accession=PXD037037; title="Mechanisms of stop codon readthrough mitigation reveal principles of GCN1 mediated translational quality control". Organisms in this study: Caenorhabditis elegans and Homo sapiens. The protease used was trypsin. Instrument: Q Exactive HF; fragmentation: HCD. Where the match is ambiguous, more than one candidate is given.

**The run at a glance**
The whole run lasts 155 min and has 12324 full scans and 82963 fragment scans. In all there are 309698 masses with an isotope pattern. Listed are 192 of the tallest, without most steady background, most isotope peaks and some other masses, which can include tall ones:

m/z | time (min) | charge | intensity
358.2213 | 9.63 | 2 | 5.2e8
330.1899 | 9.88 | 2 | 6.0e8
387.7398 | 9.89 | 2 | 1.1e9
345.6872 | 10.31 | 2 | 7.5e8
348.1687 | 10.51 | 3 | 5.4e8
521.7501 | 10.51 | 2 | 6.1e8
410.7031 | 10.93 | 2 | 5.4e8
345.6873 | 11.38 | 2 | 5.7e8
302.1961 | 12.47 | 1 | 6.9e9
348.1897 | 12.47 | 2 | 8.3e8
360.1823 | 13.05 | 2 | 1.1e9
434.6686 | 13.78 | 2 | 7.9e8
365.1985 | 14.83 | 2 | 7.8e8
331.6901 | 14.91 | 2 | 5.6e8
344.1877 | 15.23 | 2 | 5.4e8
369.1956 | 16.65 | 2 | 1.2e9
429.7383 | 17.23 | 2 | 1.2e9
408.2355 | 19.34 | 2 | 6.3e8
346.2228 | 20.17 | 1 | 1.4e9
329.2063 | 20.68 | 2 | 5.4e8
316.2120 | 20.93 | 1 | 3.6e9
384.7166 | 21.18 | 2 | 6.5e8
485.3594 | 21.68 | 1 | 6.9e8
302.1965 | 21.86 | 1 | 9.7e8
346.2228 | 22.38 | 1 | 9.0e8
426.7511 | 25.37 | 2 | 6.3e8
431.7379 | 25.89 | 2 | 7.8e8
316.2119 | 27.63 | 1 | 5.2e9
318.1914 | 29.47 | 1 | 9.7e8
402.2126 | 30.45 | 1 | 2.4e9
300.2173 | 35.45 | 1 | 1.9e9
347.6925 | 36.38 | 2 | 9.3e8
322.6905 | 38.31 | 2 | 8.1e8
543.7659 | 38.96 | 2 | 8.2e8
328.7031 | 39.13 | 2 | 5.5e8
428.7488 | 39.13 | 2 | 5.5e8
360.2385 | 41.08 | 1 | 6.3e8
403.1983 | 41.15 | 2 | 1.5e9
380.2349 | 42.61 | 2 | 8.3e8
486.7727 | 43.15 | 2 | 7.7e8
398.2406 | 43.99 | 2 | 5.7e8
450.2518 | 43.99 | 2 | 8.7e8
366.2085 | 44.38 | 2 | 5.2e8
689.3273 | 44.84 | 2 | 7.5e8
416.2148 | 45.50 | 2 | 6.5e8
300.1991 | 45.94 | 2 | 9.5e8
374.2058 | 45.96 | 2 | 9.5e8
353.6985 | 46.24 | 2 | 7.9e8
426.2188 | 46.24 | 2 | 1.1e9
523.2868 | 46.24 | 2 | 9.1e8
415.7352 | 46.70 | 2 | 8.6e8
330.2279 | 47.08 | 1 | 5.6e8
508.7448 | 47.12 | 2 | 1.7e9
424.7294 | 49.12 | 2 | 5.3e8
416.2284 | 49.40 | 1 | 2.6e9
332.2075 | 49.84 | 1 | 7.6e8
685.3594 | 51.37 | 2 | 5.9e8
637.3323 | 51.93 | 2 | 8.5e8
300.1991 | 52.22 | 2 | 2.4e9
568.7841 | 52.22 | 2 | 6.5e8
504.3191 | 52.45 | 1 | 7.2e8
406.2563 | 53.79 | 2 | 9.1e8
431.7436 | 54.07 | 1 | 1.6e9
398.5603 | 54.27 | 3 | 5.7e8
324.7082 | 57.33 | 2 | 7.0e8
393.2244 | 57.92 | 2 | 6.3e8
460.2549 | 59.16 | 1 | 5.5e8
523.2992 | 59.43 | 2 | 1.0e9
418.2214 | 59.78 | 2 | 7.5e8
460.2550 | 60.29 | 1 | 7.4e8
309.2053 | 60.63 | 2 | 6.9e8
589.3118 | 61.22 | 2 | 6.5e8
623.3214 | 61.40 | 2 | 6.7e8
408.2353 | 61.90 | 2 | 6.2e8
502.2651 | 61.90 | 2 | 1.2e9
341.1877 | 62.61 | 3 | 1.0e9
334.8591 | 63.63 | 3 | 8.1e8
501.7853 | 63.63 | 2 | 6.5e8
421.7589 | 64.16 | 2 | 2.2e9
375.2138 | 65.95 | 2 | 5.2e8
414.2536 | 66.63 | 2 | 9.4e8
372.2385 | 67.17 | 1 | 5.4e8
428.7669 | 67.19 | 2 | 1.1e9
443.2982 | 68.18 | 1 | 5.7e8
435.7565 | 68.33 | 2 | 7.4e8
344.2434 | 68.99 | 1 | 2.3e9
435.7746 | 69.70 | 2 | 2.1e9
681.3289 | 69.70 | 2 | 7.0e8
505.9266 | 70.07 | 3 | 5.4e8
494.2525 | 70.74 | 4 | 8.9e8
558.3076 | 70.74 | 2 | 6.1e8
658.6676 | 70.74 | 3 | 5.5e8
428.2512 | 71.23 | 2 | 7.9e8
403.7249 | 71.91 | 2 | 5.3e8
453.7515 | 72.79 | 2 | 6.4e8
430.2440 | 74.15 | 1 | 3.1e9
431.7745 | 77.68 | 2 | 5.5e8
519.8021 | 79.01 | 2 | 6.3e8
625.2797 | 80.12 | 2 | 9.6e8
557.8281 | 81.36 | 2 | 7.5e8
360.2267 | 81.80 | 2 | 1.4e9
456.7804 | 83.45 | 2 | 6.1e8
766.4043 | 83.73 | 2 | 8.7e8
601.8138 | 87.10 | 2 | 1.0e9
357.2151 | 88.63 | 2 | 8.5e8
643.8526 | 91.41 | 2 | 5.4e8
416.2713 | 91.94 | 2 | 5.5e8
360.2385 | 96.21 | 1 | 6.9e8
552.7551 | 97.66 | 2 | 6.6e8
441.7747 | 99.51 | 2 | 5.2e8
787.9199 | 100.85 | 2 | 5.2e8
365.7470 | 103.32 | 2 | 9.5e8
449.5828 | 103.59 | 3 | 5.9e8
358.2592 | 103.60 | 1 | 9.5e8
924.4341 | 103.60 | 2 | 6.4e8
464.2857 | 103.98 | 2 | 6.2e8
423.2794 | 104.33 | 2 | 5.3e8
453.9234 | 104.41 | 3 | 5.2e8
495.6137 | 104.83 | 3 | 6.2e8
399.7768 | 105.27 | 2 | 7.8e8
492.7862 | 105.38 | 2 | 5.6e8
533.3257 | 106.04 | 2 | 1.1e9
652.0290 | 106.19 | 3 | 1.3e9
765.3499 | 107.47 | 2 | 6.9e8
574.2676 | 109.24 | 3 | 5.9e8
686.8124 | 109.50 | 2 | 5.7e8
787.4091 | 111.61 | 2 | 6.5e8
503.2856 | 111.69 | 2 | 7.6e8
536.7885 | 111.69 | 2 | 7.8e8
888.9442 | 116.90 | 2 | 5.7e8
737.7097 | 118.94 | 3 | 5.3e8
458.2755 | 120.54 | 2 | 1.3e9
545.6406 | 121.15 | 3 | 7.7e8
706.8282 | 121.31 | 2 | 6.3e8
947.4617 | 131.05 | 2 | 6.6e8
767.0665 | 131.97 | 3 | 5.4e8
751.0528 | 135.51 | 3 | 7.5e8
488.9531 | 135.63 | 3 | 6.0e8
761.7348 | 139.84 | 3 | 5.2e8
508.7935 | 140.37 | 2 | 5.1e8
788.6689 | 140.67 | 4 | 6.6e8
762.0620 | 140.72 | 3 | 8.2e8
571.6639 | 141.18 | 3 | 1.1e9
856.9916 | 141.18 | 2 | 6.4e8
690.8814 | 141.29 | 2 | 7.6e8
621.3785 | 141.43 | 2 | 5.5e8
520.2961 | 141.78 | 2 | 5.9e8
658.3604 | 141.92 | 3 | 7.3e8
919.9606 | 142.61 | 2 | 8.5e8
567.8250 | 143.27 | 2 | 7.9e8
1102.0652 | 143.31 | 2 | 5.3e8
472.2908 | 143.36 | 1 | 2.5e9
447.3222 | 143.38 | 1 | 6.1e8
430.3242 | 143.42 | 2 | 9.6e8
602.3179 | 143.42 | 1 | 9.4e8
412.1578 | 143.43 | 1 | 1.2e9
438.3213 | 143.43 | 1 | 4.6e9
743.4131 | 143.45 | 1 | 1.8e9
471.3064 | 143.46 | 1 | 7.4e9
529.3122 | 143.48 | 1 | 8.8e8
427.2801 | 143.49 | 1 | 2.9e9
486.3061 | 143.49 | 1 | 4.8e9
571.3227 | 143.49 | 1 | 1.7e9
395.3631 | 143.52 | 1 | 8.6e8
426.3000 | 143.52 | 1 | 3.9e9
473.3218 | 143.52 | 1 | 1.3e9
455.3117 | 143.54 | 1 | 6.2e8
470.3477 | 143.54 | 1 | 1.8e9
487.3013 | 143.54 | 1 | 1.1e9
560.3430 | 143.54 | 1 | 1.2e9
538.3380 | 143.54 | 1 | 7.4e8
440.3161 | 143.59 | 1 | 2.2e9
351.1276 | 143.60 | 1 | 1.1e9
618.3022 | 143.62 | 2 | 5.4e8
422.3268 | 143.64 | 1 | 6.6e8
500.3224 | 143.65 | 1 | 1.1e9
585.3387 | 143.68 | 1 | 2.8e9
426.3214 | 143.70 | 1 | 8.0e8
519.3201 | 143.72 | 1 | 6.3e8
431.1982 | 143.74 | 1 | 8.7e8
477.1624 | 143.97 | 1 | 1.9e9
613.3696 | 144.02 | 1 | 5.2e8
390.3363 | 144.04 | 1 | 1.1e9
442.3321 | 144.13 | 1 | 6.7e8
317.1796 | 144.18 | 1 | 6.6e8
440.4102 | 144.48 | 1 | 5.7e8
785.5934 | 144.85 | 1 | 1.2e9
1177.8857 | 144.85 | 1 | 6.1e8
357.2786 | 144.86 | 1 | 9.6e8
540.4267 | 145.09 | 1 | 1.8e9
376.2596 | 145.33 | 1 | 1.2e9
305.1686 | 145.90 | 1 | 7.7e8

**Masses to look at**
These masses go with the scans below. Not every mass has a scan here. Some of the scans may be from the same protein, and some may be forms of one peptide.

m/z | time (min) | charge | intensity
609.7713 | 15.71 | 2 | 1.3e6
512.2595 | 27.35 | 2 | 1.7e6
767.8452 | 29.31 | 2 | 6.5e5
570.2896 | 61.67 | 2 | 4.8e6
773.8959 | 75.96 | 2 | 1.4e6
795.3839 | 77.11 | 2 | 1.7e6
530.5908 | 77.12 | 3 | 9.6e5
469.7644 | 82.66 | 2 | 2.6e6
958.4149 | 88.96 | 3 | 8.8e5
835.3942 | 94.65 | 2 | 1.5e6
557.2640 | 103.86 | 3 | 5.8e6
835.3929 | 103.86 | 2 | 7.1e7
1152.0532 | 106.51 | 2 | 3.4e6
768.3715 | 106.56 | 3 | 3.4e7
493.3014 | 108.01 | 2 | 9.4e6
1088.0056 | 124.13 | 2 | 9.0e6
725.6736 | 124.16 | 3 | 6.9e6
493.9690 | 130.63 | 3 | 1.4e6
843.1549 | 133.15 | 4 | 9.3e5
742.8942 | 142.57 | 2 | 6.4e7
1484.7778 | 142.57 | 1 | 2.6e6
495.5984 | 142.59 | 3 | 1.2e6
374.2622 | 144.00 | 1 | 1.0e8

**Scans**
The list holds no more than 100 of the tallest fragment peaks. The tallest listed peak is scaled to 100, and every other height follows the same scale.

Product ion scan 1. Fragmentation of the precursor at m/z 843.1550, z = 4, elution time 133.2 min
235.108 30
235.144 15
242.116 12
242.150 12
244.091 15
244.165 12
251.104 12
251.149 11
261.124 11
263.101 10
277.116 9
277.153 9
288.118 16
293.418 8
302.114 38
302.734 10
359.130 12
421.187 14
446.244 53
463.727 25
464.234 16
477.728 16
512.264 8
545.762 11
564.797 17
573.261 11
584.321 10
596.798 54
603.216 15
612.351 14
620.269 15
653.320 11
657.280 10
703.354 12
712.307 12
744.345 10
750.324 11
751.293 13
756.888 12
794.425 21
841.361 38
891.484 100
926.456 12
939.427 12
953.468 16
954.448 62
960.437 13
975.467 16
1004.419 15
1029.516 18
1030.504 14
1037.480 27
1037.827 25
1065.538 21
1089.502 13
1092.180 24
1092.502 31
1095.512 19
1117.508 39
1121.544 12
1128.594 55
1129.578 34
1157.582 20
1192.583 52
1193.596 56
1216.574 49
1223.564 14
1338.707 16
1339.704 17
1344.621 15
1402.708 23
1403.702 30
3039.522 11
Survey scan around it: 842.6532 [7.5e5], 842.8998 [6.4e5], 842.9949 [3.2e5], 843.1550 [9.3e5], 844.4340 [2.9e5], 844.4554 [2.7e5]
Candidate sequences:
- LTAC(cam)HSGNIYVWGDFDQPLP(ox)GMPPNGTHLR via the M+3 peak (60%)
- LTAC(cam)HSGNIYVWGDFDQPLPGM(ox)PPNGTHLR via the M+3 peak (30%)
Localization is not certain.
Assignments for the leading candidate: 302.114 [internal-P(ox)GM] | 421.187 [b8++] | 446.244 [y8++] | 477.728 [b9++] | 596.798 [y11++] | 756.888 [y14-H2O++] | 794.425 [y7] | 841.361 [b8] | 891.484 [y8] | 926.456 [a9] | 954.448 [b9] | 1117.508 [b10] | 1192.583 [y11] | 1193.596 [y11 isotope] | 1216.574 [b11] | 1402.708 [y13] | 1403.702 [y13 isotope]

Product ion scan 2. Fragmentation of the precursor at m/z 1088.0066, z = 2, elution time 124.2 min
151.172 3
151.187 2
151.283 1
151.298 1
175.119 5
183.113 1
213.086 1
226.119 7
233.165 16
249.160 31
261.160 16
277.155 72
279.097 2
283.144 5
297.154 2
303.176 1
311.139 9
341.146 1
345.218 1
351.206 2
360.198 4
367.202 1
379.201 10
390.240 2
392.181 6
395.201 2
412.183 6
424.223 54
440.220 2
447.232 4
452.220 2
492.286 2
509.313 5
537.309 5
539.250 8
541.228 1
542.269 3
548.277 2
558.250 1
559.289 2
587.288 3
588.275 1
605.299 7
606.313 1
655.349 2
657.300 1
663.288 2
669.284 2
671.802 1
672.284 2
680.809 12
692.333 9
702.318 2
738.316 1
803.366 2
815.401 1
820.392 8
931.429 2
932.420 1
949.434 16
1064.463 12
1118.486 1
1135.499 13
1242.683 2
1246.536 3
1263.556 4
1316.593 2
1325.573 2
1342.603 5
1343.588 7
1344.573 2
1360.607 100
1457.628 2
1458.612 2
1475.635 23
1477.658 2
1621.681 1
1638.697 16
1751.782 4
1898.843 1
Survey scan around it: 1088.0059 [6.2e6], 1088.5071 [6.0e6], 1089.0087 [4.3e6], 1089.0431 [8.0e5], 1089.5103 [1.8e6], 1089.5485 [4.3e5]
Candidate sequences:
- LYFLYDPQADEQSGTSGQR (99%)
Assignments: 175.119 [y1] | 213.086 [internal-DP] | 226.119 [internal-PQ] | 233.165 [internal-FL-CO] | 249.160 [a2] | 261.160 [internal-FL] | 277.155 [b2] | 279.097 [internal-YD] | 283.144 [internal-YF-CO] | 297.154 [internal-PQA] | 303.176 [y2] | 311.139 [internal-YF] | 341.146 [internal-DPQ] | 360.198 [y3] | 392.181 [internal-LYD] | 412.183 [internal-DPQA] | 424.223 [b3] | 447.232 [y4] | 509.313 [a4] | 537.309 [b4] | 539.250 [internal-FLYD] | 541.228 [internal-PQADE] | 548.277 [y5] | 587.288 [y6-H2O] | 588.275 [y6-NH3] | 605.299 [y6] | 669.284 [internal-PQADEQ] | 671.802 [y13-H2O++] | 680.809 [y13++] | 692.333 [y7] | 738.316 [y14++] | 803.366 [y8-NH3] | 815.401 [b6] | 820.392 [y8] | 931.429 [y9-H2O] | 949.434 [y9] | 1064.463 [y10] | 1135.499 [y11] | 1246.536 [y12-NH3] | 1263.556 [y12] | 1342.603 [y13-H2O] | 1343.588 [y13-NH3] | 1360.607 [y13] | 1457.628 [y14-H2O] | 1458.612 [y14-NH3] | 1475.635 [y14] | 1621.681 [y15-NH3] | 1638.697 [y15] | 1751.782 [y16] | 1898.843 [y17]

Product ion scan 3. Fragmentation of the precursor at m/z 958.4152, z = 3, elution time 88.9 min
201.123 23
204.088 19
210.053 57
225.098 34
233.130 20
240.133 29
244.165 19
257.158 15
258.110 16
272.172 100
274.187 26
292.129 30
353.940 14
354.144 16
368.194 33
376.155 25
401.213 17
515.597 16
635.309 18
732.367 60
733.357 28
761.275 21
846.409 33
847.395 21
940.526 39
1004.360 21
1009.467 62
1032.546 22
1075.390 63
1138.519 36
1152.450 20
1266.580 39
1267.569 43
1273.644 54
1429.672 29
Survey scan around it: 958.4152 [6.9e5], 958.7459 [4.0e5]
Candidate sequences:
- SHEEYDENAPAAQYQEYNPYAEPR via the M+2 peak (99%)
Assignments: 225.098 [b2] | 240.133 [internal-APA] | 258.110 [internal-QE] | 272.172 [y2] | 292.129 [internal-QY] | 354.144 [b3] | 368.194 [internal-PAAQ] | 401.213 [y3] | 635.309 [y5] | 732.367 [y6] | 761.275 [b6] | 846.409 [y7] | 1004.360 [b8] | 1009.467 [y8] | 1075.390 [b9] | 1138.519 [y9] | 1266.580 [y10]

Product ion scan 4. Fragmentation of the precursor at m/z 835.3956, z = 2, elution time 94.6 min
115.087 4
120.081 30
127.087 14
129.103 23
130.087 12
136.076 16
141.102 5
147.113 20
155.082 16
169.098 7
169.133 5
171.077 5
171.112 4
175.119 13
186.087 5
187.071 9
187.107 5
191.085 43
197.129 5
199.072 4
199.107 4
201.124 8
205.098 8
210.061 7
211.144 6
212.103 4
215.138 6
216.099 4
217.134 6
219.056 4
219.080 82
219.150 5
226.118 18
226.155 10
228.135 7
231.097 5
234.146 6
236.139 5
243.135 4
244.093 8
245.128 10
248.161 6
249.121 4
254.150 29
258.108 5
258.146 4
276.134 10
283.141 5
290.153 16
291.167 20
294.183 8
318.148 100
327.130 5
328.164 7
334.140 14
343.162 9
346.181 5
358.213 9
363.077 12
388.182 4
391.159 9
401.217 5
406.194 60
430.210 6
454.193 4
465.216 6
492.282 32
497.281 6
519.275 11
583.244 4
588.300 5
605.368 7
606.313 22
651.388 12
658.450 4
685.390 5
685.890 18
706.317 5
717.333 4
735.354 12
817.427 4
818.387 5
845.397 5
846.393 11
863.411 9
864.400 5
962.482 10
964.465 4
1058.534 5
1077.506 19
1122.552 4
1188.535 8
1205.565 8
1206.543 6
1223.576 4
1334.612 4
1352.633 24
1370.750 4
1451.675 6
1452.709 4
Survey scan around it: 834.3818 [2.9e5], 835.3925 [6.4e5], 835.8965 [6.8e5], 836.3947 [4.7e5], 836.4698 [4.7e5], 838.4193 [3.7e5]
Candidate sequences:
- M(ox)AVFQDVQESIDGSK (99%)
Assignments: 120.081 [Imm-F] | 129.103 [y1-H2O] | 130.087 [y1-NH3] | 147.113 [y1] | 155.082 [b2-CH4SO] | 171.112 [internal-AV] | 191.085 [a2] | 201.124 [internal-SI] | 216.099 [internal-QD-CO] | 219.080 [b2] | 228.135 [internal-VQ] | 234.146 [y2] | 244.093 [internal-QD] | 254.150 [b3-CH4SO] | 258.108 [internal-QE] | 276.134 [internal-FQ] | 290.153 [a3] | 291.167 [y3] | 318.148 [b3] | 343.162 [internal-QDV] | 388.182 [y4-H2O] | 391.159 [internal-FQD] | 401.217 [b4-CH4SO] | 406.194 [y4] | 465.216 [b4] | 519.275 [y5] | 588.300 [y6-H2O] | 606.313 [y6] | 735.354 [y7] | 845.397 [y8-H2O] | 846.393 [y8-NH3] | 863.411 [y8] | 962.482 [y9] | 1077.506 [y10] | 1188.535 [y11-NH3] | 1205.565 [y11] | 1334.612 [y12-H2O] | 1352.633 [y12]

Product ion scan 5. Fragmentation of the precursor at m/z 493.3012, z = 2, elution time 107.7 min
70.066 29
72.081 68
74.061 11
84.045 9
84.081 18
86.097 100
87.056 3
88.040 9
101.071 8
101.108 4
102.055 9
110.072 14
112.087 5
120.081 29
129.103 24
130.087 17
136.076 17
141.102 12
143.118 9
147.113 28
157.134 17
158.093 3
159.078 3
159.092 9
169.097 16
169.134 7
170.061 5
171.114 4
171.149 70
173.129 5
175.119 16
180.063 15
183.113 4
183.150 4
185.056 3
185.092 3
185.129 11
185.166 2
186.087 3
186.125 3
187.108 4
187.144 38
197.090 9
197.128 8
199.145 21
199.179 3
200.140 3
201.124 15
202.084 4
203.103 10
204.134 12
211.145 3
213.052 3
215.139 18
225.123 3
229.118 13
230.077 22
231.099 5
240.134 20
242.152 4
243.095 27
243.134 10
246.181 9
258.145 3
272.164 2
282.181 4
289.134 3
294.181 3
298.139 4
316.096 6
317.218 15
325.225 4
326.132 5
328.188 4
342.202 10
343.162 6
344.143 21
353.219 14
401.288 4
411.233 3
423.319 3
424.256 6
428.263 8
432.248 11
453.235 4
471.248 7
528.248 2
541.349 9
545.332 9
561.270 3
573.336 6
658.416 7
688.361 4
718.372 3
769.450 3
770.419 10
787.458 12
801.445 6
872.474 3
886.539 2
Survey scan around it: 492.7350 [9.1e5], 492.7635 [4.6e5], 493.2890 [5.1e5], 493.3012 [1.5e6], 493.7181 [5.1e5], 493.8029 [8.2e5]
Candidate sequences:
- VVEIIDLGK (99%)
Assignments: 72.081 [Imm-V] | 84.045 [Imm-E-H2O] | 84.081 [Imm-K-NH3] | 86.097 [Imm-L/I] | 88.040 [Imm-D] | 101.108 [Imm-K] | 102.055 [Imm-E] | 129.103 [y1-H2O] | 130.087 [y1-NH3] | 147.113 [y1] | 171.149 [a2] | 186.125 [y2-H2O] | 187.108 [y2-NH3] | 199.145 [b2] | 204.134 [y2] | 317.218 [y3] | 328.188 [b3] | 342.202 [internal-VEI] | 432.248 [y4] | 471.248 [internal-EIID] | 545.332 [y5] | 658.416 [y6] | 769.450 [y7-H2O] | 787.458 [y7]

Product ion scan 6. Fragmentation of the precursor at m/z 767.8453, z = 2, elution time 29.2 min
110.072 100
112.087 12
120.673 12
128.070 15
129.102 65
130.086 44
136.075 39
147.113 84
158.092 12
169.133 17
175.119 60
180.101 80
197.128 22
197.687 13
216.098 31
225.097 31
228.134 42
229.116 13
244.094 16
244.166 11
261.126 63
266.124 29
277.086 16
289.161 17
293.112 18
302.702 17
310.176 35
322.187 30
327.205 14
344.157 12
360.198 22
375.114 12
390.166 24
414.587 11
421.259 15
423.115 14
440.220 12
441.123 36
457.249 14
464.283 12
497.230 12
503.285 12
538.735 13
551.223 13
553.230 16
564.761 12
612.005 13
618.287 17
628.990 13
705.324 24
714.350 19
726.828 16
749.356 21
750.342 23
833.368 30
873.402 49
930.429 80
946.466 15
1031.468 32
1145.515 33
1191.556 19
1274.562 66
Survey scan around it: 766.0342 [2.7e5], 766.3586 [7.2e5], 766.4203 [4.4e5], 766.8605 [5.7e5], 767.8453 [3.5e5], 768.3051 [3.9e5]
Candidate sequences:
- LM(ox)ENTGPASEEGQR (99%)
Assignments: 112.087 [Imm-R-NH3] | 158.092 [y1-NH3] | 175.119 [y1] | 197.128 [b2-CH4SO] | 261.126 [b2] | 360.198 [y3] | 390.166 [b3] | 618.287 [y5] | 705.324 [y6] | 873.402 [y8] | 930.429 [y9] | 1031.468 [y10] | 1145.515 [y11] | 1274.562 [y12]

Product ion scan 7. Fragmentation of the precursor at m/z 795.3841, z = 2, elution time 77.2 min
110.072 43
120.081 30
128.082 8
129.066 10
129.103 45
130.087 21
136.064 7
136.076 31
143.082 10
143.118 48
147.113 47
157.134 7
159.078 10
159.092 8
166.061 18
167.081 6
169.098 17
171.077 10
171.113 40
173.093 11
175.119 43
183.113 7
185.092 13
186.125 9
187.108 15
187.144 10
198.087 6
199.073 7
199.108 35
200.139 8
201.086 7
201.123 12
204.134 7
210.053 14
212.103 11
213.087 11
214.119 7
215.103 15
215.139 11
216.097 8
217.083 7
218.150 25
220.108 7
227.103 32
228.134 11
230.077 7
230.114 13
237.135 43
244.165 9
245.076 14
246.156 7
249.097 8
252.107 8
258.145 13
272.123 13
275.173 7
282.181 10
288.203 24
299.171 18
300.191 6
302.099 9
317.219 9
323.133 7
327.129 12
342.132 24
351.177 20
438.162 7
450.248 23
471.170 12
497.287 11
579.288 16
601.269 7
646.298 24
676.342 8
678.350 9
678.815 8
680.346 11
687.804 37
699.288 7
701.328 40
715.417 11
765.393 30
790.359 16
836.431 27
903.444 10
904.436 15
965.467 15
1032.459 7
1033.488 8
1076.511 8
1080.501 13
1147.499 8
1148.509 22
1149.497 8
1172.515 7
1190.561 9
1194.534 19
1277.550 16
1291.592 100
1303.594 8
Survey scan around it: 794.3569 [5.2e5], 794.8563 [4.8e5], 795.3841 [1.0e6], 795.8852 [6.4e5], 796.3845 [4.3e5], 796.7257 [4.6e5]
Candidate sequences:
- AVQPNDEASVEGFAR (99%)
Assignments: 120.081 [Imm-F] | 143.118 [a2] | 171.113 [b2] | 175.119 [y1] | 246.156 [y2] | 258.145 [internal-ASV] | 299.171 [b3] | 327.129 [internal-PND] | 450.248 [y4] | 579.288 [y5] | 646.298 [y12++] | 678.350 [y6] | 701.328 [y13-H2O++] | 765.393 [y7] | 836.431 [y8] | 965.467 [y9] | 1080.501 [y10] | 1194.534 [y11] | 1291.592 [y12]

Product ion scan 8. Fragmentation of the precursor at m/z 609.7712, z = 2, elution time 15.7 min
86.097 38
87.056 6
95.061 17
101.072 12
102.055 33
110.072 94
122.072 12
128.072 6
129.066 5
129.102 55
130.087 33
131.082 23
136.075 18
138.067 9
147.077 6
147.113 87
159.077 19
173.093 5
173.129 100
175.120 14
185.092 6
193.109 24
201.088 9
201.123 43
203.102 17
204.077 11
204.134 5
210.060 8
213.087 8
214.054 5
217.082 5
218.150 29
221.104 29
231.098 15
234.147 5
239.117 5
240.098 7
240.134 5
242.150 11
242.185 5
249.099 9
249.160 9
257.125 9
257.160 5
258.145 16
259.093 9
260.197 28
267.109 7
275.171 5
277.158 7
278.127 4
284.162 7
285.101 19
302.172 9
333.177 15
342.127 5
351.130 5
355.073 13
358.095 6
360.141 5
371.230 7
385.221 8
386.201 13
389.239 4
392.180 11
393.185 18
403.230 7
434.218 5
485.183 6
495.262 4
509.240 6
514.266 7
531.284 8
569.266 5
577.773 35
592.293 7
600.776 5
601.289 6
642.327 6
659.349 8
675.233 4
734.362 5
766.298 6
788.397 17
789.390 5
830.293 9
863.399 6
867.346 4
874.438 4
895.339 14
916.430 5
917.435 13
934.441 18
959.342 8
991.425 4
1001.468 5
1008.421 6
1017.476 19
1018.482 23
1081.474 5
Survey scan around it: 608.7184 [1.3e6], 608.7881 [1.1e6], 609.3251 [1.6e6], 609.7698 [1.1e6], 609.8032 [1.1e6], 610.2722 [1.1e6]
Candidate sequences:
- HM(ox)AESEEELK (99%)
Assignments: 86.097 [Imm-L/I] | 102.055 [Imm-E] | 110.072 [Imm-H] | 129.102 [y1-H2O] | 130.087 [y1-NH3] | 147.113 [y1] | 221.104 [b2-CH4SO] | 242.185 [y2-H2O] | 260.197 [y2] | 285.101 [b2] | 342.127 [b6-H2O++] | 351.130 [b6++] | 371.230 [y3-H2O] | 389.239 [y3] | 485.183 [b4] | 577.773 [p-CH4SO++] | 734.362 [y6] | 766.298 [b7-CH4SO] | 830.293 [b7] | 863.399 [y7] | 895.339 [b8-CH4SO] | 916.430 [y8-H2O] | 934.441 [y8] | 959.342 [b8] | 1017.476 [y9-CH4SO] | 1018.482 [y9-CH4SO isotope] | 1081.474 [y9]

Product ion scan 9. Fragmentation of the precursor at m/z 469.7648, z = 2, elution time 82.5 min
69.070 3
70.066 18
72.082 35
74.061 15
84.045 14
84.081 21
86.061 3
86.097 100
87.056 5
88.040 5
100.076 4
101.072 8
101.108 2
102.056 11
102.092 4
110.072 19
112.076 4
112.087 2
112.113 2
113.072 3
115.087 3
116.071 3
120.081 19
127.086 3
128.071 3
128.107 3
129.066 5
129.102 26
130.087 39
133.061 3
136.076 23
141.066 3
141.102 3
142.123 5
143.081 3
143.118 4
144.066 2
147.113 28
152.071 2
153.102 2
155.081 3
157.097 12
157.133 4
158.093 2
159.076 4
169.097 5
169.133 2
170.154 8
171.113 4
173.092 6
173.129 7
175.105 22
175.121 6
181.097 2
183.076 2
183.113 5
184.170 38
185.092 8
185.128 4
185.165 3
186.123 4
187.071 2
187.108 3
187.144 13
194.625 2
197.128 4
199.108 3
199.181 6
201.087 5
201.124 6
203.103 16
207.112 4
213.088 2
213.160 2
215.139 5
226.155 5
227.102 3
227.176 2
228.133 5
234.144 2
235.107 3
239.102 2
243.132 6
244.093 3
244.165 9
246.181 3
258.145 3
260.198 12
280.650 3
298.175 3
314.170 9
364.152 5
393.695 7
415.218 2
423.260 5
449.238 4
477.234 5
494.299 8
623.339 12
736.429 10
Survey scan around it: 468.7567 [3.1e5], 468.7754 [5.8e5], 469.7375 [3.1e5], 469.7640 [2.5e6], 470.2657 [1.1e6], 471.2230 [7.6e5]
Candidate sequences:
- TTIEAYLK (99%)
Assignments: 74.061 [a1] | 84.045 [Imm-E-H2O] | 84.081 [Imm-K-NH3] | 86.097 [Imm-L/I] | 101.108 [Imm-K] | 102.056 [Imm-E] | 129.102 [y1-H2O] | 130.087 [y1-NH3] | 136.076 [Imm-Y] | 147.113 [y1] | 175.105 [a2] | 185.092 [b2-H2O] | 203.103 [b2] | 260.198 [y2] | 298.175 [b3-H2O] | 314.170 [internal-IEA] | 364.152 [internal-EAY] | 415.218 [internal-TIEA] | 423.260 [y3] | 477.234 [internal-IEAY] | 494.299 [y4] | 623.339 [y5] | 736.429 [y6]

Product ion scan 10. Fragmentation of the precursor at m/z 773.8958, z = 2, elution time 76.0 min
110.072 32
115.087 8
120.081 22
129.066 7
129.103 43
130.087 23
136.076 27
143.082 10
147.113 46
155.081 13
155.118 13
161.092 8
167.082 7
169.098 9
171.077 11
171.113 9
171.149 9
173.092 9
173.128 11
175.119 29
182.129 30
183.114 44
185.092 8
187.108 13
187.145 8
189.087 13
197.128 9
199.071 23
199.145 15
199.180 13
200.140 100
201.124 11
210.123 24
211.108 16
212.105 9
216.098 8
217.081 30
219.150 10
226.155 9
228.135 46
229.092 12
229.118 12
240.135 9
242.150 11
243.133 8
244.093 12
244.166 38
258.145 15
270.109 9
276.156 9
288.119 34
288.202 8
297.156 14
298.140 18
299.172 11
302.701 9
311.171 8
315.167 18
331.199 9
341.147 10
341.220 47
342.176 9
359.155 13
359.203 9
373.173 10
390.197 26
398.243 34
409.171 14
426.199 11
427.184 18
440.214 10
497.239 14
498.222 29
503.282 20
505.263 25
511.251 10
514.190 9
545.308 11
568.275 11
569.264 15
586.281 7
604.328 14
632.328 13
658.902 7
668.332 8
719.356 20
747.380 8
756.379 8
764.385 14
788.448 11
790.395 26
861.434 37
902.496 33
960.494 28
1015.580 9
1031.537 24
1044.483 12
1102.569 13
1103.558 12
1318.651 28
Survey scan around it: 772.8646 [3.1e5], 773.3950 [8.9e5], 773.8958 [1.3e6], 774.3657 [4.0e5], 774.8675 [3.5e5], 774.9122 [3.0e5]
Candidate sequences:
- QVSEAAVAASELNEK via the M+1 peak (99%)
Assignments: 115.087 [internal-AA-CO] | 129.103 [y1-H2O] | 130.087 [y1-NH3] | 143.082 [internal-AA] | 147.113 [y1] | 169.098 [internal-VS-H2O] | 171.113 [internal-AV] | 187.108 [internal-VS] | 189.087 [internal-SE-CO] | 199.071 [internal-SE-H2O] | 200.140 [a2] | 210.123 [b2-H2O] | 211.108 [b2-NH3] | 216.098 [internal-NE-CO] | 217.081 [internal-SE] | 228.135 [b2] | 242.150 [internal-AAV] | 243.133 [internal-EL] | 244.093 [internal-NE] | 258.145 [y2-H2O] | 270.109 [internal-SEA-H2O] | 276.156 [y2] | 288.119 [internal-SEA] | 297.156 [b3-H2O] | 298.140 [b3-NH3] | 315.167 [b3] | 359.155 [internal-SEAA] | 373.173 [y3-NH3] | 390.197 [y3] | 426.199 [b4-H2O] | 427.184 [b4-NH3] | 497.239 [b5-H2O] | 498.222 [b5-NH3] | 503.282 [y4] | 568.275 [b6-H2O] | 586.281 [b6] | 632.328 [y5] | 668.332 [b7-NH3] | 719.356 [y6] | 764.385 [p-H2O++] | 790.395 [y7] | 861.434 [y8] | 960.494 [y9] | 1031.537 [y10] | 1102.569 [y11] | 1318.651 [y13]

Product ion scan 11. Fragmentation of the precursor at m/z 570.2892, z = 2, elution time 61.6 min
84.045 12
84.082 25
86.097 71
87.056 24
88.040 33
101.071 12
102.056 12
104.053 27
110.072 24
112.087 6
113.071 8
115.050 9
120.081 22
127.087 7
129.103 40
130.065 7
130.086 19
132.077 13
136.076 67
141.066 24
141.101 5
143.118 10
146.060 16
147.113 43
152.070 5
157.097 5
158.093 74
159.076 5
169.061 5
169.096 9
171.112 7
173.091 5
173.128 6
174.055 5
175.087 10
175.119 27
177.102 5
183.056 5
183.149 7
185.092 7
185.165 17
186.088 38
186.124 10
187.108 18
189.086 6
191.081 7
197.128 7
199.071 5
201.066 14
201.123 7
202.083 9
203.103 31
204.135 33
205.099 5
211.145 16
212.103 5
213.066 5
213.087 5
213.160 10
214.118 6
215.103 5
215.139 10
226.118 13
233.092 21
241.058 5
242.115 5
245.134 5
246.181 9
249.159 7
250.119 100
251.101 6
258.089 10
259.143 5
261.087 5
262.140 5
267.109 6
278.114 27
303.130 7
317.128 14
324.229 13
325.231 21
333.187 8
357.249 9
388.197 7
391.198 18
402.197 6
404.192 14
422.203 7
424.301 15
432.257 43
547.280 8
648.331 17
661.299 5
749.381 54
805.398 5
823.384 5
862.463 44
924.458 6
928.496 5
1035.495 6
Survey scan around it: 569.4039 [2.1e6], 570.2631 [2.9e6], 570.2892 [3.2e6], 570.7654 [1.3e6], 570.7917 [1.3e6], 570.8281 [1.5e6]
Candidate sequences:
- NYLTTDVGTR (99%)
Assignments: 86.097 [Imm-L/I] | 87.056 [a1] | 88.040 [Imm-D] | 112.087 [Imm-R-NH3] | 136.076 [Imm-Y] | 158.093 [y1-NH3] | 175.119 [y1] | 250.119 [a2] | 259.143 [y2-NH3] | 261.087 [b2-NH3] | 278.114 [b2] | 333.187 [y3] | 391.198 [b3] | 432.257 [y4] | 547.280 [y5] | 648.331 [y6] | 749.381 [y7] | 862.463 [y8]

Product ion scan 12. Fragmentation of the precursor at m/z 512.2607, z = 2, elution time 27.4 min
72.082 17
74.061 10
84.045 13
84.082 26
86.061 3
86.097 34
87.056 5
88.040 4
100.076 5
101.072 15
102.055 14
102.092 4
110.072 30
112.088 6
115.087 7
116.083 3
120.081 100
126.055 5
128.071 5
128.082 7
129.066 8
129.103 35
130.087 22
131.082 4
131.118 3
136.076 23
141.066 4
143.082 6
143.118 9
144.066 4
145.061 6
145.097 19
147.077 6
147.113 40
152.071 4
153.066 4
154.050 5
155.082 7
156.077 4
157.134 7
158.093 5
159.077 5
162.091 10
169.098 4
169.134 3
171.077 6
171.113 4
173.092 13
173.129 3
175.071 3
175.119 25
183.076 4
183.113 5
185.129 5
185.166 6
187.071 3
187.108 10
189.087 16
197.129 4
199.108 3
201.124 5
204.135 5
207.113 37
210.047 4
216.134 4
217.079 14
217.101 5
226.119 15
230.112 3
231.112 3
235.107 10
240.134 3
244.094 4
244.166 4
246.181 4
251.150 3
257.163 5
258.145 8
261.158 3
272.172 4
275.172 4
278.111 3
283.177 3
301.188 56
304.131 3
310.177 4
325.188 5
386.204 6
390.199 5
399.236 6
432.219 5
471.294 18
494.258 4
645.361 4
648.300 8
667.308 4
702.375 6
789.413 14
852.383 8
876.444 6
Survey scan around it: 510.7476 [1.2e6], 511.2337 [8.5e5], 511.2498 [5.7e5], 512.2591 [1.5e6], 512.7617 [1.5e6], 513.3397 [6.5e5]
Candidate sequences:
- FSSGSSPQVK (99%)
Assignments: 72.082 [Imm-V] | 84.045 [Imm-Q-NH3] | 84.082 [Imm-K-NH3] | 101.072 [Imm-Q] | 120.081 [Imm-F] | 129.103 [y1-H2O] | 130.087 [y1-NH3] | 147.113 [y1] | 207.113 [a2] | 217.101 [b2-H2O] | 235.107 [b2] | 246.181 [y2] | 304.131 [b3-H2O] | 325.188 [internal-PQV] | 386.204 [y8-H2O++] | 471.294 [y4] | 645.361 [y6] | 702.375 [y7] | 789.413 [y8] | 876.444 [y9]

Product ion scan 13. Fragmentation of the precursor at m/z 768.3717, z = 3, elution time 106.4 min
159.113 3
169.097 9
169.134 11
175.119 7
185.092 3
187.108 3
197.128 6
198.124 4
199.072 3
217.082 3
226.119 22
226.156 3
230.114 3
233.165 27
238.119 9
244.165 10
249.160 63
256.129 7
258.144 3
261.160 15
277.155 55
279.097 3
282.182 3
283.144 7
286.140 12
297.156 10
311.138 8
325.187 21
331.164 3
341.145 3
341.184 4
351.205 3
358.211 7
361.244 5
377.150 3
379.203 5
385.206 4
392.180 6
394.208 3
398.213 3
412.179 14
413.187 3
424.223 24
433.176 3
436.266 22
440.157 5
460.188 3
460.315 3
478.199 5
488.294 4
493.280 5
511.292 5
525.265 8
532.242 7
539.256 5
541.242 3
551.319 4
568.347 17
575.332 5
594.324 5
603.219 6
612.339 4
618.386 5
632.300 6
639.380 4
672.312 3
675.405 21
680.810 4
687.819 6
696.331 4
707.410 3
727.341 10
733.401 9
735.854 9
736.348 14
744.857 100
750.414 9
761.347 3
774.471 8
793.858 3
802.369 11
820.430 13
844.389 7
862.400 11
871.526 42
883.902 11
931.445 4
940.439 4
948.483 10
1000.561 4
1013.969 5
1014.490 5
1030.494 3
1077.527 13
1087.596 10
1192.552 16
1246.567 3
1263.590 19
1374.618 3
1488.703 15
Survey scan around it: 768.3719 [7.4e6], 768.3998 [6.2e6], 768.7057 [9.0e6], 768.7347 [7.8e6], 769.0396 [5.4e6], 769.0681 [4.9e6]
Relative to scan 2, the neutral mass is about 128.09 Da heavier. Shared peaks include scan 2's b2 and b3. Shifted by that mass: that scan's y3 to 488.294 (y4 here), y4 to 575.332 (y5 here), y6 to 733.401 (y7 here), y7 to 820.430 (y8 here), y8 to 948.483 (y9 here).
Candidate sequences:
- LYFLYDPQADEQSGTSGQRK (99%)
Assignments: 198.124 [internal-PQ-CO] | 226.119 [internal-PQ] | 233.165 [internal-FL-CO] | 249.160 [a2] | 261.160 [internal-FL] | 277.155 [b2] | 279.097 [internal-YD] | 283.144 [internal-YF-CO] | 297.156 [internal-PQA] | 311.138 [internal-YF] | 341.145 [internal-DPQ] | 392.180 [internal-LYD] | 424.223 [b3] | 488.294 [y4] | 575.332 [y5] | 632.300 [y12++] | 687.819 [y13-NH3++] | 696.331 [y13++] | 733.401 [y7] | 735.854 [y14-H2O++] | 736.348 [y14-NH3++] | 744.857 [y14++] | 793.858 [y15-NH3++] | 802.369 [y15++] | 820.430 [y8] | 883.902 [y16++] | 940.439 [y17++] | 948.483 [y9] | 1013.969 [y18++] | 1077.527 [y10] | 1192.552 [y11] | 1246.567 [y12-NH3] | 1263.590 [y12] | 1374.618 [y13-NH3] | 1488.703 [y14]

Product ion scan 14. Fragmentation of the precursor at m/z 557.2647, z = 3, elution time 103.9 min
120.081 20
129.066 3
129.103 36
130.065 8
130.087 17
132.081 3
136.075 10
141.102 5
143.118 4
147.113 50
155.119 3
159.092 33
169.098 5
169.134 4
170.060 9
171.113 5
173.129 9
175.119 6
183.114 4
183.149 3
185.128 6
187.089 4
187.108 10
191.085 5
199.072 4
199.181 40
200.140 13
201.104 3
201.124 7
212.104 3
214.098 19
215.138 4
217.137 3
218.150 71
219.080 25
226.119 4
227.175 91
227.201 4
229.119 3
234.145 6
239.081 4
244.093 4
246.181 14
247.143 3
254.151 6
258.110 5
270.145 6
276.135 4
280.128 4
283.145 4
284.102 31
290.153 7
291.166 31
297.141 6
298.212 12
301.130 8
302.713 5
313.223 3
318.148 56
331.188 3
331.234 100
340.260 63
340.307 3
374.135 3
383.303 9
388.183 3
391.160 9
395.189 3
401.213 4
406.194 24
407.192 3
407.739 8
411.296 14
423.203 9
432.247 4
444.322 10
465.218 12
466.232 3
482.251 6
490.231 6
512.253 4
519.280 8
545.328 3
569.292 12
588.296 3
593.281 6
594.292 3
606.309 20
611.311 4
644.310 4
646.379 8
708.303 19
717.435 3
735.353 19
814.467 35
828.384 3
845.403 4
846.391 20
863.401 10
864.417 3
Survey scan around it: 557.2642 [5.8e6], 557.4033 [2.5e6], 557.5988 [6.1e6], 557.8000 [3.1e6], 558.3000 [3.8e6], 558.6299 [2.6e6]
Same neutral mass as scan 4, at another charge, but 9 min later. Shared peaks include that scan's b4, y1, y2, y3, y4, y5, y6 and y7.
Candidate sequences:
- M(ox)AVFQDVQESIDGSK (99%)
Assignments: 120.081 [Imm-F] | 129.103 [y1-H2O] | 130.087 [y1-NH3] | 147.113 [y1] | 191.085 [a2] | 219.080 [b2] | 234.145 [y2] | 254.151 [b3-CH4SO] | 290.153 [a3] | 291.166 [y3] | 318.148 [b3] | 388.183 [y4-H2O] | 391.160 [internal-FQD] | 406.194 [y4] | 423.203 [y8-H2O++] | 465.218 [b4] | 490.231 [internal-VFQD] | 519.280 [y5] | 588.296 [y6-H2O] | 593.281 [b5] | 606.309 [y6] | 708.303 [b6] | 735.353 [y7] | 845.403 [y8-H2O] | 846.391 [y8-NH3]

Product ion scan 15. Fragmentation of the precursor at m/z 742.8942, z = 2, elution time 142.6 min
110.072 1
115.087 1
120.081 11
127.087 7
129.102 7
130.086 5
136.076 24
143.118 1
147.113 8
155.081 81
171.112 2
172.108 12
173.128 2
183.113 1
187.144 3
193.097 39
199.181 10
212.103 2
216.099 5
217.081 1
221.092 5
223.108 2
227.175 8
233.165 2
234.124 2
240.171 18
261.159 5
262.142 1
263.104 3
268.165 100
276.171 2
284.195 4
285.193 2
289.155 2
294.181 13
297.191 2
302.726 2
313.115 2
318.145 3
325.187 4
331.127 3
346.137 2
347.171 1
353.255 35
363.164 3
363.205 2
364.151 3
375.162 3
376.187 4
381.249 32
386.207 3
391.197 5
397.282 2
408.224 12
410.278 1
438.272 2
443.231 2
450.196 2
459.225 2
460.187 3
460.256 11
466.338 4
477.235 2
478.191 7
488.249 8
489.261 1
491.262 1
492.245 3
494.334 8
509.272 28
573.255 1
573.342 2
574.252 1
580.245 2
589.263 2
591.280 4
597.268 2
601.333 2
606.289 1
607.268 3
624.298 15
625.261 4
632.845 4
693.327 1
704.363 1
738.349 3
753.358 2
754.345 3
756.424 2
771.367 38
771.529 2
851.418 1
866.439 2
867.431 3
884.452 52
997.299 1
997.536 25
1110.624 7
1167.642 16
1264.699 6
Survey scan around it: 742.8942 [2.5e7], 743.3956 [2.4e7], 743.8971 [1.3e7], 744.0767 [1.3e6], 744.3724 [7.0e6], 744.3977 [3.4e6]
Candidate sequences:
- GYPGLIIFDTNFK (99%)
Assignments: 120.081 [Imm-F] | 127.087 [internal-PG-CO] | 129.102 [y1-H2O] | 130.086 [y1-NH3] | 136.076 [Imm-Y] | 143.118 [internal-GL-CO] | 147.113 [y1] | 155.081 [internal-PG] | 171.112 [internal-GL] | 193.097 [a2] | 199.181 [internal-LI-CO] | 216.099 [internal-TN] | 217.081 [internal-DT] | 221.092 [b2] | 227.175 [internal-LI] | 233.165 [internal-IF-CO] | 261.159 [internal-IF] | 263.104 [internal-FD] | 268.165 [internal-PGL] | 276.171 [y2-H2O] | 284.195 [internal-GLI] | 294.181 [y2] | 313.115 [internal-DTN-H2O] | 318.145 [b3] | 331.127 [internal-DTN] | 346.137 [internal-FDT-H2O] | 347.171 [a4] | 363.164 [internal-TNF] | 364.151 [internal-FDT] | 375.162 [b4] | 376.187 [internal-IFD] | 381.249 [internal-PGLI] | 391.197 [y3-NH3] | 397.282 [internal-GLII] | 408.224 [y3] | 460.256 [a5] | 477.235 [internal-IFDT] | 478.191 [internal-FDTN] | 488.249 [b5] | 491.262 [y4-H2O] | 492.245 [y4-NH3] | 494.334 [internal-PGLII] | 509.272 [y4] | 573.342 [a6] | 601.333 [b6] | 606.289 [y5-H2O] | 607.268 [y5-NH3] | 624.298 [y5] | 632.845 [y11++] | 753.358 [y6-H2O] | 754.345 [y6-NH3] | 771.367 [y6] | 866.439 [y7-H2O] | 867.431 [y7-NH3] | 884.452 [y7] | 997.536 [y8] | 1110.624 [y9] | 1167.642 [y10] | 1264.699 [y11]

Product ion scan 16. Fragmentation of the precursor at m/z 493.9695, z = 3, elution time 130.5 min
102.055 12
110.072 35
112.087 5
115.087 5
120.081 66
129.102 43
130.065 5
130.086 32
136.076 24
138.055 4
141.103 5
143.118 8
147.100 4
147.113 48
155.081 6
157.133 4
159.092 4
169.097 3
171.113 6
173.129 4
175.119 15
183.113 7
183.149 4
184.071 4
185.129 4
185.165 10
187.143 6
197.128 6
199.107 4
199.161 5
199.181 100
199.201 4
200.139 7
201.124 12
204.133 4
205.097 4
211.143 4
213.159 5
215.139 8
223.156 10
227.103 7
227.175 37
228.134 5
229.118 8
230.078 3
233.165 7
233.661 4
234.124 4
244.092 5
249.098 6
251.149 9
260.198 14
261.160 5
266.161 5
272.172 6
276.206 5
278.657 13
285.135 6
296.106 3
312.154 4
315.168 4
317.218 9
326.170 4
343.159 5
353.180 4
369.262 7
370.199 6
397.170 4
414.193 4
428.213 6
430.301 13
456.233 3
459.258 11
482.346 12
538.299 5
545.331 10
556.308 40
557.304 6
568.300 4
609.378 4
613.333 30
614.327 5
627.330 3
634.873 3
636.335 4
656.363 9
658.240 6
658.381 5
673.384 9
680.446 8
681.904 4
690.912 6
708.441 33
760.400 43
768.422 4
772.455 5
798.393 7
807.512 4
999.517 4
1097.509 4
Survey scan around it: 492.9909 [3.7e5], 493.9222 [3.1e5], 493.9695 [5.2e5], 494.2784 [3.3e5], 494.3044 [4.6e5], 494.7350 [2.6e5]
Candidate sequences:
- VLRIPEVQDLGLK (99%)
Assignments: 102.055 [Imm-E] | 112.087 [Imm-R-NH3] | 129.102 [y1-H2O] | 130.086 [y1-NH3] | 147.113 [y1] | 185.165 [a2] | 213.159 [b2] | 233.165 [b4-NH3++] | 260.198 [y2] | 317.218 [y3] | 326.170 [internal-PEV] | 343.159 [internal-VQD] | 369.262 [b3] | 430.301 [y4] | 482.346 [b4] | 545.331 [y5] | 656.363 [y6-NH3] | 658.381 [b12-H2O++] | 673.384 [y6] | 680.446 [a6] | 681.904 [y12-H2O++] | 690.912 [y12++] | 708.441 [b6] | 772.455 [y7] | 807.512 [b7]

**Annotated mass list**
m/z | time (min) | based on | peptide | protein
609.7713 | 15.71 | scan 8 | HM(ox)AESEEELK | npp-15
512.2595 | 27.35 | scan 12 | FSSGSSPQVK | slmp-1
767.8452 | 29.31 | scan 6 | LM(ox)ENTGPASEEGQR | slmp-1
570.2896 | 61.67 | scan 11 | NYLTTDVGTR | npp-15
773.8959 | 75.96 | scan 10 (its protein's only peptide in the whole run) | QVSEAAVAASELNEK via the M+1 peak | Homeobox protein cut-like (A7DTF5) (rests on one peptide)
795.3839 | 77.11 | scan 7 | AVQPNDEASVEGFAR | npp-15
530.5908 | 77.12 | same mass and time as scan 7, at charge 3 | AVQPNDEASVEGFAR | npp-15
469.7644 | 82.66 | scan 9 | TTIEAYLK | slmp-1
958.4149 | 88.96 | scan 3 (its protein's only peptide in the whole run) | SHEEYDENAPAAQYQEYNPYAEPR via the M+2 peak | WD_REPEATS_REGION domain-containing protein (A5Z2V7) (rests on one peptide)
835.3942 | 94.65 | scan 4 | M(ox)AVFQDVQESIDGSK | Protein Skeletor (Q93535)
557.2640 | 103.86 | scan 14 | M(ox)AVFQDVQESIDGSK | Protein Skeletor (Q93535)
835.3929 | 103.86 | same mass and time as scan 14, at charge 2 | M(ox)AVFQDVQESIDGSK | Protein Skeletor (Q93535)
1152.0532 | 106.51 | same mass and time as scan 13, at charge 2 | LYFLYDPQADEQSGTSGQRK | Protein Skeletor (Q93535)
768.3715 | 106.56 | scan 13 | LYFLYDPQADEQSGTSGQRK | Protein Skeletor (Q93535)
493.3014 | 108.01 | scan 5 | VVEIIDLGK | nas-11
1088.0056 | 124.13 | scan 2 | LYFLYDPQADEQSGTSGQR | Protein Skeletor (Q93535)
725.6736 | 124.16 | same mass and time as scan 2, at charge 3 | LYFLYDPQADEQSGTSGQR | Protein Skeletor (Q93535)
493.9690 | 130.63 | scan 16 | VLRIPEVQDLGLK | npp-15
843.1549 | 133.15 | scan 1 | LTAC(cam)HSGNIYVWGDFDQPLP(ox)GMPPNGTHLR via the M+3 peak (site uncertain) | Protein Skeletor (Q93535)
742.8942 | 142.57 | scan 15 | GYPGLIIFDTNFK | Protein Skeletor (Q93535)
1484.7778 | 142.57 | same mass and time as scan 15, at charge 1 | GYPGLIIFDTNFK | Protein Skeletor (Q93535)
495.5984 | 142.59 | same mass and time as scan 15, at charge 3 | GYPGLIIFDTNFK | Protein Skeletor (Q93535)
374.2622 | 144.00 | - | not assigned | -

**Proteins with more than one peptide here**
- Scans 1, 2, 4, 13, 14 and 15: 5 peptides of Protein Skeletor (CELE_F20D1.3, Q93535). These scans cover residues 28-75 and 310-339 of its 463 residues.
- Scans 6, 9 and 12: 3 peptides of FHA domain-containing protein (slmp-1, U4PEB6). These scans cover residues 139-152, 445-452 and 566-575 of its 578 residues.
- Scans 7, 8, 11 and 16: 4 peptides of Nuclear pore complex protein 15 (npp-15, P34343). These scans cover residues 494-503, 617-629, 787-796 and 947-961 of its 1129 residues.